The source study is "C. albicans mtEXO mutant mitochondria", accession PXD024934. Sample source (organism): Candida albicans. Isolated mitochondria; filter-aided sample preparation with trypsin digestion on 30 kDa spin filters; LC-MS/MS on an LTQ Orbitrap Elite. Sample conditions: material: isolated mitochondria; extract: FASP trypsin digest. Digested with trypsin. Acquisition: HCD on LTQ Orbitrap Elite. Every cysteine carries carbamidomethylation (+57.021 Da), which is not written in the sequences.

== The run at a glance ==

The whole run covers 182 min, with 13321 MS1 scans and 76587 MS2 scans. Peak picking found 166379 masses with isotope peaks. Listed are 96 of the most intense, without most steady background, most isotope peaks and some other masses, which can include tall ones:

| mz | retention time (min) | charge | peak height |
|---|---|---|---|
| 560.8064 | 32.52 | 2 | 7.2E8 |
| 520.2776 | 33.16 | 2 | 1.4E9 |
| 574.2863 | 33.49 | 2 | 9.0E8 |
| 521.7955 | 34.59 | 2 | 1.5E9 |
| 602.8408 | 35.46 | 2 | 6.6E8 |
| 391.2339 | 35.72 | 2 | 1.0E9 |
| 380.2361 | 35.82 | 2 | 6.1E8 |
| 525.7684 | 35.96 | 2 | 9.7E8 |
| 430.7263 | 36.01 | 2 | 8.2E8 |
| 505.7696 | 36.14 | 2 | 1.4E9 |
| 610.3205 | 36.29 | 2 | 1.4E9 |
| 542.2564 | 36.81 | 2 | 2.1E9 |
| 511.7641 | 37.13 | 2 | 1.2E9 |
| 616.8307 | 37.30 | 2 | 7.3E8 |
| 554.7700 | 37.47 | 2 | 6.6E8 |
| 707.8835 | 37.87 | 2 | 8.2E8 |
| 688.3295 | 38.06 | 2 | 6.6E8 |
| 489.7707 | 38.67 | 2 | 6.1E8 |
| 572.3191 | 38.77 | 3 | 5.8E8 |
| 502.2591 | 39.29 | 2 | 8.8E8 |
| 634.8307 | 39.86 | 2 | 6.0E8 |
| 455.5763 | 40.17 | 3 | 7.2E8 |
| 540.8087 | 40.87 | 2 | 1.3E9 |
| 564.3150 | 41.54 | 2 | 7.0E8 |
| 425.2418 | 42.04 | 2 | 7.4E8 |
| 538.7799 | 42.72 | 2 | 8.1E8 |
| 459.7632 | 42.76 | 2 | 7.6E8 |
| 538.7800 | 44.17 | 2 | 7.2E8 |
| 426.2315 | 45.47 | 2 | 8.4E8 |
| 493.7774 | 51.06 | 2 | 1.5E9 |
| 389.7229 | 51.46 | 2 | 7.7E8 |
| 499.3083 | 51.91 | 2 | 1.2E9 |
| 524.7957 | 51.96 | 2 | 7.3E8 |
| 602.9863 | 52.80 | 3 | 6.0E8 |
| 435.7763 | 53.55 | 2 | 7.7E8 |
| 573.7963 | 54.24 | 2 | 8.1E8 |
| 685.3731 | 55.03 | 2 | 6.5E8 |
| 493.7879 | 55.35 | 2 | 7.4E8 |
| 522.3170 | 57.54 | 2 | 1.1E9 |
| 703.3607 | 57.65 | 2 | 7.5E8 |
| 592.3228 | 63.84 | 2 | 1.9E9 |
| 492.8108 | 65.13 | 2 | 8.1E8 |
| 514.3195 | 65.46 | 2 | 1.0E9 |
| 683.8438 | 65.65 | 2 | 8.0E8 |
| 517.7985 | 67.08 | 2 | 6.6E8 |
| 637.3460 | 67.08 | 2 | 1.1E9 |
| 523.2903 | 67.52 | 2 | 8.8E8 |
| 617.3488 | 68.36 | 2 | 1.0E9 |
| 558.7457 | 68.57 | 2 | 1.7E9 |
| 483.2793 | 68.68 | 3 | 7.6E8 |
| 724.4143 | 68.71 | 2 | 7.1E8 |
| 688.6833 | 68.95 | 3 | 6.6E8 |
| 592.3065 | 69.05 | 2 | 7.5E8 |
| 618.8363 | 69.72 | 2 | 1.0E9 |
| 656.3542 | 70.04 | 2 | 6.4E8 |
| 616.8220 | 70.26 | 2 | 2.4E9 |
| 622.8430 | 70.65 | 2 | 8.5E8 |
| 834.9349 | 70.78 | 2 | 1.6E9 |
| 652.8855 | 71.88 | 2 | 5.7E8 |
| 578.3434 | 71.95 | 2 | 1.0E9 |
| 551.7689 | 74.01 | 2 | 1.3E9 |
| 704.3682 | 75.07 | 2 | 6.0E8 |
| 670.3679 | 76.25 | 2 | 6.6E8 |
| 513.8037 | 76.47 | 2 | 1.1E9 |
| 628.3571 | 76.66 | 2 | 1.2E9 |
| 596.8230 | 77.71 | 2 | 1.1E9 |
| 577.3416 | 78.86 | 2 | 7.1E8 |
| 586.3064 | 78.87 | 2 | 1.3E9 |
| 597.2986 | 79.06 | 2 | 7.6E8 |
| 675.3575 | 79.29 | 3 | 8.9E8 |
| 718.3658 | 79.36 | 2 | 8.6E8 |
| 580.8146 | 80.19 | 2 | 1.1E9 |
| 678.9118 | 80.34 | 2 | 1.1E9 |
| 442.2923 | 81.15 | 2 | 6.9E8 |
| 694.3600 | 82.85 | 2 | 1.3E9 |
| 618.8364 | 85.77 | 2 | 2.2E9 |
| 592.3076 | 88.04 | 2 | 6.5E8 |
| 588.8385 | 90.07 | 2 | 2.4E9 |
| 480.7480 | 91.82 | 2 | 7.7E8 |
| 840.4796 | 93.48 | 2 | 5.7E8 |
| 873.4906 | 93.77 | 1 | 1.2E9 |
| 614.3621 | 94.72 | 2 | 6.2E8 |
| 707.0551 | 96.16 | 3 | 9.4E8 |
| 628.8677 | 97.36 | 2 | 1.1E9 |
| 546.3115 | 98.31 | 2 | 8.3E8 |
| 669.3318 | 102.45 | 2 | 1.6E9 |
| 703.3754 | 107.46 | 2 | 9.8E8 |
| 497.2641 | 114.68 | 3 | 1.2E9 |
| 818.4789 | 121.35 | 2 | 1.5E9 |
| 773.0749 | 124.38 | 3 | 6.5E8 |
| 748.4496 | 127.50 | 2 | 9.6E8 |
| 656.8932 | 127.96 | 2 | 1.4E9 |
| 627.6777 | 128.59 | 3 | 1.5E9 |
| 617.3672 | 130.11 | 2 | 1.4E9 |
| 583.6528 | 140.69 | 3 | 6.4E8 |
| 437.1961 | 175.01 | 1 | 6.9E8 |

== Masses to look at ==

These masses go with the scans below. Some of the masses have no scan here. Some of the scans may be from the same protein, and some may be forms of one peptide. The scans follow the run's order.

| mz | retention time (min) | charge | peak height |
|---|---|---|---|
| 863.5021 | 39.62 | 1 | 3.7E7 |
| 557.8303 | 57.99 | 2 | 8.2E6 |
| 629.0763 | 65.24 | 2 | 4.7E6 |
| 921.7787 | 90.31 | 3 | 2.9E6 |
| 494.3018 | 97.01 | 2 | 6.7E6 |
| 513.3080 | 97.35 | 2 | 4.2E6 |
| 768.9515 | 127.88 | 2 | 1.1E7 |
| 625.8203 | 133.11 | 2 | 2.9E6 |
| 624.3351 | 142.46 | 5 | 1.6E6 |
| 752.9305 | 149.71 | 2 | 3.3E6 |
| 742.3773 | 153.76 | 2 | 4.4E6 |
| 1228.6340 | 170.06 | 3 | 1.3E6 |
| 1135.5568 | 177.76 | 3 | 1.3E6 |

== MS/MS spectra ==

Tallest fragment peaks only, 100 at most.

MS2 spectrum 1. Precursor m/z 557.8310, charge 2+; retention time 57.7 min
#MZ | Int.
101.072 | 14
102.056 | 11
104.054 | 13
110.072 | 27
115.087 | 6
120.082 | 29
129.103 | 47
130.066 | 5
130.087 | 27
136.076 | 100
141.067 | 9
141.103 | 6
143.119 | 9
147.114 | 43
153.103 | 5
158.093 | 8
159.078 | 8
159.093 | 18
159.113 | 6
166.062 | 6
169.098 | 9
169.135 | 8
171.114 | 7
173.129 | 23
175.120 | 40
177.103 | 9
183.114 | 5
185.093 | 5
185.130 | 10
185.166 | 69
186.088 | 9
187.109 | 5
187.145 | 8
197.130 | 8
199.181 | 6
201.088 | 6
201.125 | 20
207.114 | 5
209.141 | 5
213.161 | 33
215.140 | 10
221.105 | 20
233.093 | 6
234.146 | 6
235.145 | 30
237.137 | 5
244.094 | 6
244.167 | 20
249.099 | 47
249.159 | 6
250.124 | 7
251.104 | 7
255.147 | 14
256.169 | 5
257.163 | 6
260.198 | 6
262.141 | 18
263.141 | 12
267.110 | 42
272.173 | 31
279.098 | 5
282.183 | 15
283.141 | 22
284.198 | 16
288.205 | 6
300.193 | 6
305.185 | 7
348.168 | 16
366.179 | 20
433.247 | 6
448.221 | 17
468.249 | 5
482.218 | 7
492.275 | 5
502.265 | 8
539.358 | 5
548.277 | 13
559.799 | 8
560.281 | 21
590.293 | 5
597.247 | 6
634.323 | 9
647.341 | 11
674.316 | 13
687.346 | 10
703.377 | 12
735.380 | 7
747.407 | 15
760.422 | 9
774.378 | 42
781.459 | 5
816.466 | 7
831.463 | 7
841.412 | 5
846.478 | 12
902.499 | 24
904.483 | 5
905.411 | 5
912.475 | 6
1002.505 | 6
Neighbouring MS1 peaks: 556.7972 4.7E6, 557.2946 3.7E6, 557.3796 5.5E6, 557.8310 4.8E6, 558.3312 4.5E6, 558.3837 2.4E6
Interpretation: IVAALVDQASK (99%)
From: Ornithine aminotransferase (CAR2, A0A1D8PL14)
Fragment ions: {"147.114": "y1", "234.146": "y2", "305.185": "y3", "433.247": "y4", "647.341": "y6", "760.422": "y7", "831.463": "y8", "902.499": "y9", "213.161": "b2", "284.198": "b3", "129.103": "y1-H2O", "130.087": "y1-NH3", "185.166": "a2", "101.072": "imm. Q"}
Another precursor seems to contribute: EHVLSVWDK (2+, m/z 556.79): y2 262.141, b2 267.110, b3 366.179, y3 448.221, y5 634.323, y6 747.407, y7 846.478

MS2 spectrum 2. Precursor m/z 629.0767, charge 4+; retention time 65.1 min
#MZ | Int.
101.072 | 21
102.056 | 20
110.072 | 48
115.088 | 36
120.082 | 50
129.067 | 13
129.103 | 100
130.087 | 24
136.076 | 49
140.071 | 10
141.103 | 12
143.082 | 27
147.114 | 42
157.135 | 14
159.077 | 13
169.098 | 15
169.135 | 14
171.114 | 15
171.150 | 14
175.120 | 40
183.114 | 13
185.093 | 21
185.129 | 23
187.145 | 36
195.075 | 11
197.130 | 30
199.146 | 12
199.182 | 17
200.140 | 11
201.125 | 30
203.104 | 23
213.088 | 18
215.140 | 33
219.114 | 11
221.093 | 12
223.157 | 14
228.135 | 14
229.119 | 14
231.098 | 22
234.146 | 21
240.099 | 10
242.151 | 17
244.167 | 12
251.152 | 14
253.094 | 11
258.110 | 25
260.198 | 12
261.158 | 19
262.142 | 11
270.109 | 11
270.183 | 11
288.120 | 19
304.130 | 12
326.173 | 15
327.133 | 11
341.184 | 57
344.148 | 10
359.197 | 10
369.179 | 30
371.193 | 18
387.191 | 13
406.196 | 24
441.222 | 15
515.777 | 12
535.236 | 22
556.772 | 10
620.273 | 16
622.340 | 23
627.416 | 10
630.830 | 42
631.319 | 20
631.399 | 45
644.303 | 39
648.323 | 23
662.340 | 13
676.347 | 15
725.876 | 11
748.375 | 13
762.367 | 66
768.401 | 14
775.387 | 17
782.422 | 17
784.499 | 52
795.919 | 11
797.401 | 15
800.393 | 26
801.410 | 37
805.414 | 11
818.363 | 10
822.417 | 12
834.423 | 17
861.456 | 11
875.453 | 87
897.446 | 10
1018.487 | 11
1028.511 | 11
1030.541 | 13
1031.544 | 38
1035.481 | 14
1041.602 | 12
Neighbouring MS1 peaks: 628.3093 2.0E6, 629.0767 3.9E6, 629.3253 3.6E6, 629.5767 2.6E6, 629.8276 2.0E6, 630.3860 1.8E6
Interpretation: unassigned

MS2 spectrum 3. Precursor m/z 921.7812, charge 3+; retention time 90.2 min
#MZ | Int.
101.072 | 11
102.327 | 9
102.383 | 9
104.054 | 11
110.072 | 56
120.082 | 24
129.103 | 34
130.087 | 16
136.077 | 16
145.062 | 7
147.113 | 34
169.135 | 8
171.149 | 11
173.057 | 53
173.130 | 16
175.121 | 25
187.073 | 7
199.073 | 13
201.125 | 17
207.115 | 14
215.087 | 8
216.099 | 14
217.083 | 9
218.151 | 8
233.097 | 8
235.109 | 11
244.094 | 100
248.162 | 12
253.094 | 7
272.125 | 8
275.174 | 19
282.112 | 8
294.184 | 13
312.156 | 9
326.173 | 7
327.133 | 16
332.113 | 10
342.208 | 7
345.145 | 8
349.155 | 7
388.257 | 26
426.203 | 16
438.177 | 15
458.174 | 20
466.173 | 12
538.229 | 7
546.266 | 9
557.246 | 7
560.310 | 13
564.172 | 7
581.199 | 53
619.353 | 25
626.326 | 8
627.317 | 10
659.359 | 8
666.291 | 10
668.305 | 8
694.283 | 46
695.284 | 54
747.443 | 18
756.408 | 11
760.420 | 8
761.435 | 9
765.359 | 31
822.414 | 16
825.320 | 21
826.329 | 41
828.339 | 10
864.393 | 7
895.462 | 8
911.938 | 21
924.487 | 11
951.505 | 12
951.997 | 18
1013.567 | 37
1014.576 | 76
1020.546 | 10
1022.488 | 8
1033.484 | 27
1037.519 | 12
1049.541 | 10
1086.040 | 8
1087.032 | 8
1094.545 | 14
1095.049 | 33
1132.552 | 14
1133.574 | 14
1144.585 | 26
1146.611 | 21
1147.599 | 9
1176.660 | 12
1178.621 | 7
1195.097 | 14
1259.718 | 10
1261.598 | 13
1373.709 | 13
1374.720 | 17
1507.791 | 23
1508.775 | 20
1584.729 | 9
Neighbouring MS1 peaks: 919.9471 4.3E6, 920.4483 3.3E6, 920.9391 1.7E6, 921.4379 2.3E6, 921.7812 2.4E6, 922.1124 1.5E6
Interpretation: unassigned

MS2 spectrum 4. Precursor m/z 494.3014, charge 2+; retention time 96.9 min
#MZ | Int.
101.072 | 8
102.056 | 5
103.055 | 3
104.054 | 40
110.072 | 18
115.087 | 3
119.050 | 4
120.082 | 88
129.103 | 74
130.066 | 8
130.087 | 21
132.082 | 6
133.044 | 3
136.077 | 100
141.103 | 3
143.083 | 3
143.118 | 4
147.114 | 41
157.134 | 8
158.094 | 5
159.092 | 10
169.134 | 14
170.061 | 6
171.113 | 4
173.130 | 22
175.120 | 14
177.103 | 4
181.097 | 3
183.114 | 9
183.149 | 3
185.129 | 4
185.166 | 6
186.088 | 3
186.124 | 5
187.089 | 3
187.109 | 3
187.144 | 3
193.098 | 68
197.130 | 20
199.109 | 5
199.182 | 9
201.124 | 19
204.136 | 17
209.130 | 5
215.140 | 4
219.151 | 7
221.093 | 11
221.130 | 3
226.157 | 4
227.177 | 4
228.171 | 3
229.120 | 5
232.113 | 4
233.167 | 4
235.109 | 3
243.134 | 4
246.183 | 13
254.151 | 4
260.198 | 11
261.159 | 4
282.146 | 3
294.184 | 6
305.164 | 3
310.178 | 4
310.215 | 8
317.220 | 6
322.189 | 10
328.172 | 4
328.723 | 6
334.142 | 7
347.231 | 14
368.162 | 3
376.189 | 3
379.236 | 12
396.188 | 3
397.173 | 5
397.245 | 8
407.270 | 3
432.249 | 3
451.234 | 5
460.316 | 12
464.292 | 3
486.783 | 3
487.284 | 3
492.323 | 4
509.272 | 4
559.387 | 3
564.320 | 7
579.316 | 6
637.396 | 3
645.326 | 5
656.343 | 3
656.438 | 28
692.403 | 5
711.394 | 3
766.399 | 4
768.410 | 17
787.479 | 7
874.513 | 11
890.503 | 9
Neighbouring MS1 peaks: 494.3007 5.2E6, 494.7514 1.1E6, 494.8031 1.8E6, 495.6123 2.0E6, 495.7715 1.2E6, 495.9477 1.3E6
Interpretation: ISMPVISIK (99%)
From: Pex8p (PEX8, A0A1D8PJT4)
Fragment ions: {"147.114": "y1", "260.198": "y2", "347.231": "y3", "460.316": "y4", "559.387": "y5", "656.438": "y6", "328.723": "y6(2+)", "787.479": "y7", "874.513": "y8", "201.124": "b2", "129.103": "y1-H2O", "130.087": "y1-NH3", "183.114": "b2-H2O", "173.130": "a2", "310.215": "internal PVI", "328.172": "internal MPV", "397.245": "internal PVIS", "104.054": "imm. M"}

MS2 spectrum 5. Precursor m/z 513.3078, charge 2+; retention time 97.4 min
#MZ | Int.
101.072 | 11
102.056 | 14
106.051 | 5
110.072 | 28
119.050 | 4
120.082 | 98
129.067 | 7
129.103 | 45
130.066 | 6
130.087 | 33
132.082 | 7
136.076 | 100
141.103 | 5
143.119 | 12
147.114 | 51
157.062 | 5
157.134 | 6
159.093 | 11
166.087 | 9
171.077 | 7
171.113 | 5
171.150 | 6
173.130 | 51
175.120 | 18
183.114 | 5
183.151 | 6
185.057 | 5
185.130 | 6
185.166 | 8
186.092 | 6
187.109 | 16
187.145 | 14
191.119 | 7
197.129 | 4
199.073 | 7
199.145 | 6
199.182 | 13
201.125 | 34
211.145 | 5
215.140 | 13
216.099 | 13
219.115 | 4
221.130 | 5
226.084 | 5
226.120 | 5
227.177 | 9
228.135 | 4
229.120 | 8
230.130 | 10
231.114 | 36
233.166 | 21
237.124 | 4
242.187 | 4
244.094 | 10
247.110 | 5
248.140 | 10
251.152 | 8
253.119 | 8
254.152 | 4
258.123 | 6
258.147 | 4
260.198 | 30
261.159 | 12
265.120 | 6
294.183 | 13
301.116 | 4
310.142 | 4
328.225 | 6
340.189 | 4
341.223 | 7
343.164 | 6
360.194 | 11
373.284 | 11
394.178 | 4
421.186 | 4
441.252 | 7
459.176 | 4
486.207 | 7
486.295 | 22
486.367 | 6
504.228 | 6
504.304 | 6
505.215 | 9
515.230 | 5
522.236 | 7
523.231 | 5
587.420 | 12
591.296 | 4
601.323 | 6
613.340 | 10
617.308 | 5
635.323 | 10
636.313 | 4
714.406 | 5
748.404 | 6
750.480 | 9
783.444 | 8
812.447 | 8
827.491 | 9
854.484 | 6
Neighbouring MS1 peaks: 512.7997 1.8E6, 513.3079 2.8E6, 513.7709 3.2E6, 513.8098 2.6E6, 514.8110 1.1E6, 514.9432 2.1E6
Interpretation: QFYTIILK (99%)
From: Pex8p (PEX8, A0A1D8PJT4)
Fragment ions: {"147.114": "y1", "260.198": "y2", "373.284": "y3", "486.367": "y4", "587.420": "y5", "750.480": "y6", "129.103": "y1-H2O", "130.087": "y1-NH3", "242.187": "y2-H2O", "258.123": "b2-H2O", "421.186": "b3-H2O", "522.236": "b4-H2O", "635.323": "b5-H2O", "748.404": "b6-H2O", "101.072": "a1", "248.140": "a2", "504.304": "precursor-H2O(2+)", "328.225": "internal TII", "120.082": "imm. F", "136.076": "imm. Y"}
Another precursor seems to contribute: NEGITAFFK (2+, m/z 513.77): b2 244.094, y2 294.183, b3 301.116, y3 441.252, y5 613.340, y7 783.444

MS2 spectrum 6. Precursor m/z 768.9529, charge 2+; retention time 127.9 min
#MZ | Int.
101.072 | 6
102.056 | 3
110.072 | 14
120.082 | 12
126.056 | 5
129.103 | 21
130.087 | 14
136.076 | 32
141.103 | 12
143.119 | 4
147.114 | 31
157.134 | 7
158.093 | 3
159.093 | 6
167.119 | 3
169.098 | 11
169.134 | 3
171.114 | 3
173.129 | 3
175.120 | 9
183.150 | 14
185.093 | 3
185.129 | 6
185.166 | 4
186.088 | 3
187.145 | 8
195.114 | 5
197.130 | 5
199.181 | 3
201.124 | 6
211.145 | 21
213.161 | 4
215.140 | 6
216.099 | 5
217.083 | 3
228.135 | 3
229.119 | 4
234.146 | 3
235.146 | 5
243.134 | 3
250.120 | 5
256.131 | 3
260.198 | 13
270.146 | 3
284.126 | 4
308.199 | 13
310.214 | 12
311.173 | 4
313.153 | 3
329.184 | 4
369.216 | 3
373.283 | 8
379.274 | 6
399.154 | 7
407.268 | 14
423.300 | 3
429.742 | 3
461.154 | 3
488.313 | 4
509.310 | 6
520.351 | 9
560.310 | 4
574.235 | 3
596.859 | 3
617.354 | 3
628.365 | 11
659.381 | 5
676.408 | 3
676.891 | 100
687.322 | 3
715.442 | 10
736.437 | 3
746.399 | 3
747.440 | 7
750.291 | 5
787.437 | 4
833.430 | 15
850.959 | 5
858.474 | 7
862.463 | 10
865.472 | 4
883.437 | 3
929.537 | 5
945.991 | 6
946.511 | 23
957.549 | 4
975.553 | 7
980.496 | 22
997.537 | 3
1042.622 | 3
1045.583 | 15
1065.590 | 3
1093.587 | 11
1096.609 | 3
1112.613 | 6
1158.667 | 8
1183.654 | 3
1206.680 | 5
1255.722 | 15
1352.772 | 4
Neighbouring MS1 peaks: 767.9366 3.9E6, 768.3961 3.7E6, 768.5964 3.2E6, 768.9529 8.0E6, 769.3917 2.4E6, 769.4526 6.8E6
Interpretation: LAPPLVISEEDLLK (99%)
From: Ornithine aminotransferase (CAR2, A0A1D8PL14)
Fragment ions: {"147.114": "y1", "260.198": "y2", "373.283": "y3", "488.313": "y4", "617.354": "y5", "746.399": "y6", "833.430": "y7", "946.511": "y8", "1045.583": "y9", "1158.667": "y10", "1255.722": "y11", "628.365": "y11(2+)", "1352.772": "y12", "676.891": "y12(2+)", "185.129": "b2", "129.103": "y1-H2O", "130.087": "y1-NH3", "167.119": "b2-H2O", "157.134": "a2", "308.199": "internal PPL", "310.214": "internal PLV", "407.268": "internal PPLV", "423.300": "internal PLVI", "461.154": "internal SEED", "520.351": "internal PPLVI", "102.056": "imm. E"}
Another precursor seems to contribute: LTNYLDVPASLLSK (2+, m/z 767.43): b2 215.140, y2 234.146, b3 329.184, y7 715.442, y9 929.537, y10 1042.622

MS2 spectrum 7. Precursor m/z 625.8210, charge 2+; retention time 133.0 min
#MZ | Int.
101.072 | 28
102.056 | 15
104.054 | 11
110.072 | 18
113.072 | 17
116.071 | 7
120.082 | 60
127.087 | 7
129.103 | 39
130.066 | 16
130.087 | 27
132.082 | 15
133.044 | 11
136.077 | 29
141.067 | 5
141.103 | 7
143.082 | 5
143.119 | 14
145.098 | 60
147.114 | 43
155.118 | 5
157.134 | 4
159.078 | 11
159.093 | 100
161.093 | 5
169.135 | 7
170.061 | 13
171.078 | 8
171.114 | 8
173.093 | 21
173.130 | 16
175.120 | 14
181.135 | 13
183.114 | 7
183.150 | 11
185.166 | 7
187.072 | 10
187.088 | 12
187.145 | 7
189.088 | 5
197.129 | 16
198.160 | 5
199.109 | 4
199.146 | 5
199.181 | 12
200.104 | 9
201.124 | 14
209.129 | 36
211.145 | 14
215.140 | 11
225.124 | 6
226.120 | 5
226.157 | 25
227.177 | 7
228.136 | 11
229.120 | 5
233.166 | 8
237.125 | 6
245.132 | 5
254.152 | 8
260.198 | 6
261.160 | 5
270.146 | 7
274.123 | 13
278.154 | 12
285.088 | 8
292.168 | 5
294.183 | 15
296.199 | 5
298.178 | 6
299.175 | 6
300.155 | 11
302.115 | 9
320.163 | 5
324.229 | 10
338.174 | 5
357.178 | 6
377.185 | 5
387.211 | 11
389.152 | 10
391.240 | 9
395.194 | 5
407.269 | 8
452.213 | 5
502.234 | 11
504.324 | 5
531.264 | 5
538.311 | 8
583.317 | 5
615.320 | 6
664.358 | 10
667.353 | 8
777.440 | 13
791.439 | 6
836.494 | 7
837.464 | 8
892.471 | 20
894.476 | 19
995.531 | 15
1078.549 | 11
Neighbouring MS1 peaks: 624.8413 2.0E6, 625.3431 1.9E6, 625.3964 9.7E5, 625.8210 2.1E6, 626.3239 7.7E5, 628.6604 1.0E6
Interpretation: TAWDLCLLMK (99%)
From: Ornithine aminotransferase (CAR2, A0A1D8PL14)
Fragment ions: {"147.114": "y1", "278.154": "y2", "391.240": "y3", "504.324": "y4", "664.358": "y5", "777.440": "y6", "892.471": "y7", "1078.549": "y8", "173.093": "b2", "129.103": "y1-H2O", "130.087": "y1-NH3", "531.264": "y8-NH3(2+)", "145.098": "a2", "387.211": "internal LCL", "389.152": "internal DLC", "502.234": "internal DLCL", "104.054": "imm. M", "133.044": "imm. C(cam)", "159.093": "imm. W"}

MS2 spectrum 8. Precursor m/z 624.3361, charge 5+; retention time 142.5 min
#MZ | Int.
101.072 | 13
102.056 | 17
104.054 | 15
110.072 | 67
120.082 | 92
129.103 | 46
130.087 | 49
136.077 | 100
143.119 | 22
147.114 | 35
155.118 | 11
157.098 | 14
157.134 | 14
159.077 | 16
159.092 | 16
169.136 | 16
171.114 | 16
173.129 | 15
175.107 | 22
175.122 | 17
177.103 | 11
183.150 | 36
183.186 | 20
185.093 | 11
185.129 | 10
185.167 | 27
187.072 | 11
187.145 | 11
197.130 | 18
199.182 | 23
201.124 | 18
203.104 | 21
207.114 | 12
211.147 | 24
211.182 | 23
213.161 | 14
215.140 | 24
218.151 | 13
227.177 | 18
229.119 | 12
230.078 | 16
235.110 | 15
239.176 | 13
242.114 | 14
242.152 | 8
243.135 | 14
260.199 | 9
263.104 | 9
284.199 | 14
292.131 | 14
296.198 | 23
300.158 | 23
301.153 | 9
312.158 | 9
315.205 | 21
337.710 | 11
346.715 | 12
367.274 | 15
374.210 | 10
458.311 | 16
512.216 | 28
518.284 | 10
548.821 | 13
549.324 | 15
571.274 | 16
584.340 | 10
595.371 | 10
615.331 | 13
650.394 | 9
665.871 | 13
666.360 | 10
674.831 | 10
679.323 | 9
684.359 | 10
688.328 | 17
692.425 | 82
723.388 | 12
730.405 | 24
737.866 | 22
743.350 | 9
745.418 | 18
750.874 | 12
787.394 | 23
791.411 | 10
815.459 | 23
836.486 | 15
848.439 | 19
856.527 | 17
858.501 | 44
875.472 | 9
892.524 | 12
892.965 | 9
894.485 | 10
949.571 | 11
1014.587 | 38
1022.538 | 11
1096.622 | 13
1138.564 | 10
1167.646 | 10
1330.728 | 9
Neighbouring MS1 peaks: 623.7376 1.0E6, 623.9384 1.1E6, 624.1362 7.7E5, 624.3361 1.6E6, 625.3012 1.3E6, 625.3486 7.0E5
Interpretation: IVAALVDQASKLTLCSRAFSSDVFGVYAK via the M+1 peak (30%); else IVAALVDQ[+0.9840]ASKLTLCSRAFSSDVFGVYAK (5%); else IEGLNESVIEFSKNNDLNM[+15.9949]LLNQIILK (5%)
From: Ornithine aminotransferase (CAR2, A0A1D8PL14), if the peptide is right
Fragment ions for the first candidate: {"147.114": "y1", "218.151": "y2", "213.161": "b2", "284.199": "b3", "548.821": "b11(2+)", "129.103": "y1-H2O", "130.087": "y1-NH3", "201.124": "y2-NH3", "185.167": "a2", "242.152": "internal VAA", "101.072": "imm. Q", "120.082": "imm. F", "136.077": "imm. Y", "549.324": "b11(2+) M+1"}

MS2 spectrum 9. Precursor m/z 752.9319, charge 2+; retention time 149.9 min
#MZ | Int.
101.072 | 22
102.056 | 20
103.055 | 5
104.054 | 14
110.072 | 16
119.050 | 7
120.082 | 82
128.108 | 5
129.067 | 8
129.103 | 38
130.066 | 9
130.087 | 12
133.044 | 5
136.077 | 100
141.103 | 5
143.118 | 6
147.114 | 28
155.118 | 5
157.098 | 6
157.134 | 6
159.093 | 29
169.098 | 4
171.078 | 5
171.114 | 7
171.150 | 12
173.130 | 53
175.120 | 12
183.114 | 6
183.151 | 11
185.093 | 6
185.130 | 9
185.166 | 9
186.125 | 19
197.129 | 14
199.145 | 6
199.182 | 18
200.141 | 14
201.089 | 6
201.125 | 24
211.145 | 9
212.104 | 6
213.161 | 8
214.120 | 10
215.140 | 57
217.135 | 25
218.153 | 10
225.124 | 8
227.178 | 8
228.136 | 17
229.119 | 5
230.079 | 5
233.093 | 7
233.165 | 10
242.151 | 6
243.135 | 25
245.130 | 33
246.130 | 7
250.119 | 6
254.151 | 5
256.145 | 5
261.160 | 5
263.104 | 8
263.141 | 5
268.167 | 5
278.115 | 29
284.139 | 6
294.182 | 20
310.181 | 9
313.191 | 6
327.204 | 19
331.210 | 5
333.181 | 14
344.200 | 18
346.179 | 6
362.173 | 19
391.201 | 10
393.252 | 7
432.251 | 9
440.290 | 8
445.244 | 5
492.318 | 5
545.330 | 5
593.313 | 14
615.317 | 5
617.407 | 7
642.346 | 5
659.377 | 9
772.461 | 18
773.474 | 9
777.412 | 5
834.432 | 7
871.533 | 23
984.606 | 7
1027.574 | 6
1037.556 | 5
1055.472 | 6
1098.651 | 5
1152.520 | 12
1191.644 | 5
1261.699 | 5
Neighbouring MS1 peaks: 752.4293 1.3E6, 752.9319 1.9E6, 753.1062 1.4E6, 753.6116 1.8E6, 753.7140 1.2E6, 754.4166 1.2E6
Interpretation: EIYNIVINLVDAK via the M+1 peak (99%)
From: Pex8p (PEX8, A0A1D8PJT4)
Fragment ions: {"147.114": "y1", "218.153": "y2", "333.181": "y3", "432.251": "y4", "545.330": "y5", "659.377": "y6", "772.461": "y7", "871.533": "y8", "984.606": "y9", "1098.651": "y10", "1261.699": "y11", "243.135": "b2", "129.103": "y1-H2O", "130.087": "y1-NH3", "200.141": "y2-H2O", "201.125": "y2-NH3", "642.346": "y6-NH3", "225.124": "b2-H2O", "615.317": "b5-H2O", "102.056": "a1", "215.140": "a2", "327.204": "internal NIV", "391.201": "internal IYN", "440.290": "internal NIVI", "136.077": "imm. Y"}

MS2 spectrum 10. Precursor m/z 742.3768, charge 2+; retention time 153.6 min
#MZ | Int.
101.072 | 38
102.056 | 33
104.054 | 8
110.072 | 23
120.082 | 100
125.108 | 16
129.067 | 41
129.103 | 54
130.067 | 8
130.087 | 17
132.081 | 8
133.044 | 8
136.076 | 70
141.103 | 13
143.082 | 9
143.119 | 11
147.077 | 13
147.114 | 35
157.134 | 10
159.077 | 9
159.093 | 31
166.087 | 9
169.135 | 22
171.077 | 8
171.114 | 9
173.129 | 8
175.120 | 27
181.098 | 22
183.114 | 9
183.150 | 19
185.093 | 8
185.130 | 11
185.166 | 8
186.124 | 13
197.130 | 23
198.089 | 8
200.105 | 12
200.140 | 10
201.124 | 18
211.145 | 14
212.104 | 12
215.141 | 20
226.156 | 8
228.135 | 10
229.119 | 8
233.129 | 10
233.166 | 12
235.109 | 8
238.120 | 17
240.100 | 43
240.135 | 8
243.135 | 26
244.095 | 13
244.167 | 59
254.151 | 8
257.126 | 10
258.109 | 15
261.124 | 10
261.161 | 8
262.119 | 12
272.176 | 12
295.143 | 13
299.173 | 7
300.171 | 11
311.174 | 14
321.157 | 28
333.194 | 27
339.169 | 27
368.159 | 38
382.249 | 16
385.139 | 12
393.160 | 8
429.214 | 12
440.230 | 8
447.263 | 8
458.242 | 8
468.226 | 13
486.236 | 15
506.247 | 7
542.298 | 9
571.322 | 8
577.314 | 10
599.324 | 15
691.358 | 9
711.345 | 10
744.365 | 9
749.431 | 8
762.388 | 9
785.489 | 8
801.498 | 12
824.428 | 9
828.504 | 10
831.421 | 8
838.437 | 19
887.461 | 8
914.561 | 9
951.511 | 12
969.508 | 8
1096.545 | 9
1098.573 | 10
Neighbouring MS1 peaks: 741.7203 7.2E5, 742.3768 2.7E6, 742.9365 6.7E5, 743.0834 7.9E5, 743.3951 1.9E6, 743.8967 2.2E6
Interpretation: EQQFLFNMLWK (99%)
From: Pex8p (PEX8, A0A1D8PJT4)
Fragment ions: {"147.114": "y1", "333.194": "y2", "577.314": "y4", "691.358": "y5", "838.437": "y6", "951.511": "y7", "1098.573": "y8", "258.109": "b2", "129.103": "y1-H2O", "130.087": "y1-NH3", "240.100": "b2-H2O", "368.159": "b3-H2O", "102.056": "a1", "393.160": "internal FNM", "506.247": "internal LFNM", "101.072": "imm. Q", "104.054": "imm. M", "120.082": "imm. F", "159.093": "imm. W"}

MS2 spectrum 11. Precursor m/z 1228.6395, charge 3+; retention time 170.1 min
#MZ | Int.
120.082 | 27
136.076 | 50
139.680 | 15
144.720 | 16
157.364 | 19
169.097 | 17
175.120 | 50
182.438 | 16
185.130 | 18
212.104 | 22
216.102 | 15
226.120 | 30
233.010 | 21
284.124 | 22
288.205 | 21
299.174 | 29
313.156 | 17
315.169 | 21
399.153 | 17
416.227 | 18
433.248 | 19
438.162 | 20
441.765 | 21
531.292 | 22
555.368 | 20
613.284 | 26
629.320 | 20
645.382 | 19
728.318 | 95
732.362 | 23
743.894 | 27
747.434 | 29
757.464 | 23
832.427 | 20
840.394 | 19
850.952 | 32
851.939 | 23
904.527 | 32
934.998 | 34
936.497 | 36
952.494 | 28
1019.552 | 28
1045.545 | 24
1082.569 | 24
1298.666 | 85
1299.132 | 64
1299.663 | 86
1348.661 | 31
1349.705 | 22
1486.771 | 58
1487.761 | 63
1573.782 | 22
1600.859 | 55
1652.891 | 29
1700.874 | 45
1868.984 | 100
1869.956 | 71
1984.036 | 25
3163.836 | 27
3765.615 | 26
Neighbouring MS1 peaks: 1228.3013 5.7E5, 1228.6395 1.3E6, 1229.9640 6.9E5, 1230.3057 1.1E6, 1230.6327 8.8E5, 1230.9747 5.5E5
Interpretation: ALLSQNGPGIPSTLSGTPNTNSSPQELDFLINELR via the M+3 peak (40%); else ALLSQN[+0.9840]GPGIPSTLSGTPNTNSSPQELDFLINELR via the M+2 peak (10%)
The 1 Da shift has two readings: isotope or deamidation.
From: Pex8p (PEX8, A0A1D8PJT4), if the peptide is right
Fragment ions for the first candidate: {"175.120": "y1", "288.205": "y2", "531.292": "y4", "757.464": "y6", "904.527": "y7", "1019.552": "y8", "1486.771": "y12", "743.894": "y12(2+)", "185.130": "b2", "120.082": "imm. F"}

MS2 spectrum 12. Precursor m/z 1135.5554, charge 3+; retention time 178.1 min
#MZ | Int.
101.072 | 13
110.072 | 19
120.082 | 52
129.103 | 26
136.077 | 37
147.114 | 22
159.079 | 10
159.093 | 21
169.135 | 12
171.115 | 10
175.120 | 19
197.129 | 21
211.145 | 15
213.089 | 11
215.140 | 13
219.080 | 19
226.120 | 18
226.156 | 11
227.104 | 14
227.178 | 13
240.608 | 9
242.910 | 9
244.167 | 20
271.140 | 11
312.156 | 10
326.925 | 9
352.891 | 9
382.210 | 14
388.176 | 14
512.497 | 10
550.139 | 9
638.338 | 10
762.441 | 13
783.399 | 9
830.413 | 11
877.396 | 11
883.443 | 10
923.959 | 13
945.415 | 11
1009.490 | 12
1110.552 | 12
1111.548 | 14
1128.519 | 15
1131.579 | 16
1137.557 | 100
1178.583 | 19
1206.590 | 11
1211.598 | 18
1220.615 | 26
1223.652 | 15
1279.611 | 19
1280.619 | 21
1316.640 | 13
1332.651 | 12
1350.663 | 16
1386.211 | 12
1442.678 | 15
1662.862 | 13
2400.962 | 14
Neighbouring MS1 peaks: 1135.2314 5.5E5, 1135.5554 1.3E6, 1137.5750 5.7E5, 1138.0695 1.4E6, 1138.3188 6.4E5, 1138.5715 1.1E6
Interpretation: unidentified

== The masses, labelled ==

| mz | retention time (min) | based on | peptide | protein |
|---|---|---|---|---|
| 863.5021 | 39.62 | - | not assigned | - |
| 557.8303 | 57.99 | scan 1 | IVAALVDQASK | CAR2 |
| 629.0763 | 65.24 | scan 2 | not assigned | - |
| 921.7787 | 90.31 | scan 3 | not assigned | - |
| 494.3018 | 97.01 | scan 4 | ISMPVISIK | PEX8 |
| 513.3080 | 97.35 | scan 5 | QFYTIILK | PEX8 |
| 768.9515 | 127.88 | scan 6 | LAPPLVISEEDLLK | CAR2 |
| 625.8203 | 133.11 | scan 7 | TAWDLCLLMK | CAR2 |
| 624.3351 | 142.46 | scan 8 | IVAALVDQASKLTLCSRAFSSDVFGVYAK via the M+1 peak (only a guess) | CAR2, if the peptide is right |
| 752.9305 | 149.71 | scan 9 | EIYNIVINLVDAK via the M+1 peak | PEX8 |
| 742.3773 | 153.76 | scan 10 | EQQFLFNMLWK | PEX8 |
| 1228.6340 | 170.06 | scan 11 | ALLSQNGPGIPSTLSGTPNTNSSPQELDFLINELR via the M+3 peak (only a guess) | PEX8, if the peptide is right |
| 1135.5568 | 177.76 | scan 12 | not assigned | - |

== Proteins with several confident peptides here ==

- Scans 1, 6 and 7: 3 peptides of Ornithine aminotransferase (CAR2, A0A1D8PL14). These scans cover residues 68-78, 378-387 and 403-416 of its 436 residues. Scan 8 may belong here too.
- Scans 4, 5, 9 and 10: 4 peptides of Pex8p (PEX8, A0A1D8PJT4). These scans cover residues 123-139, 535-547 and 782-792 of its 827 residues. Scan 11 may belong here too.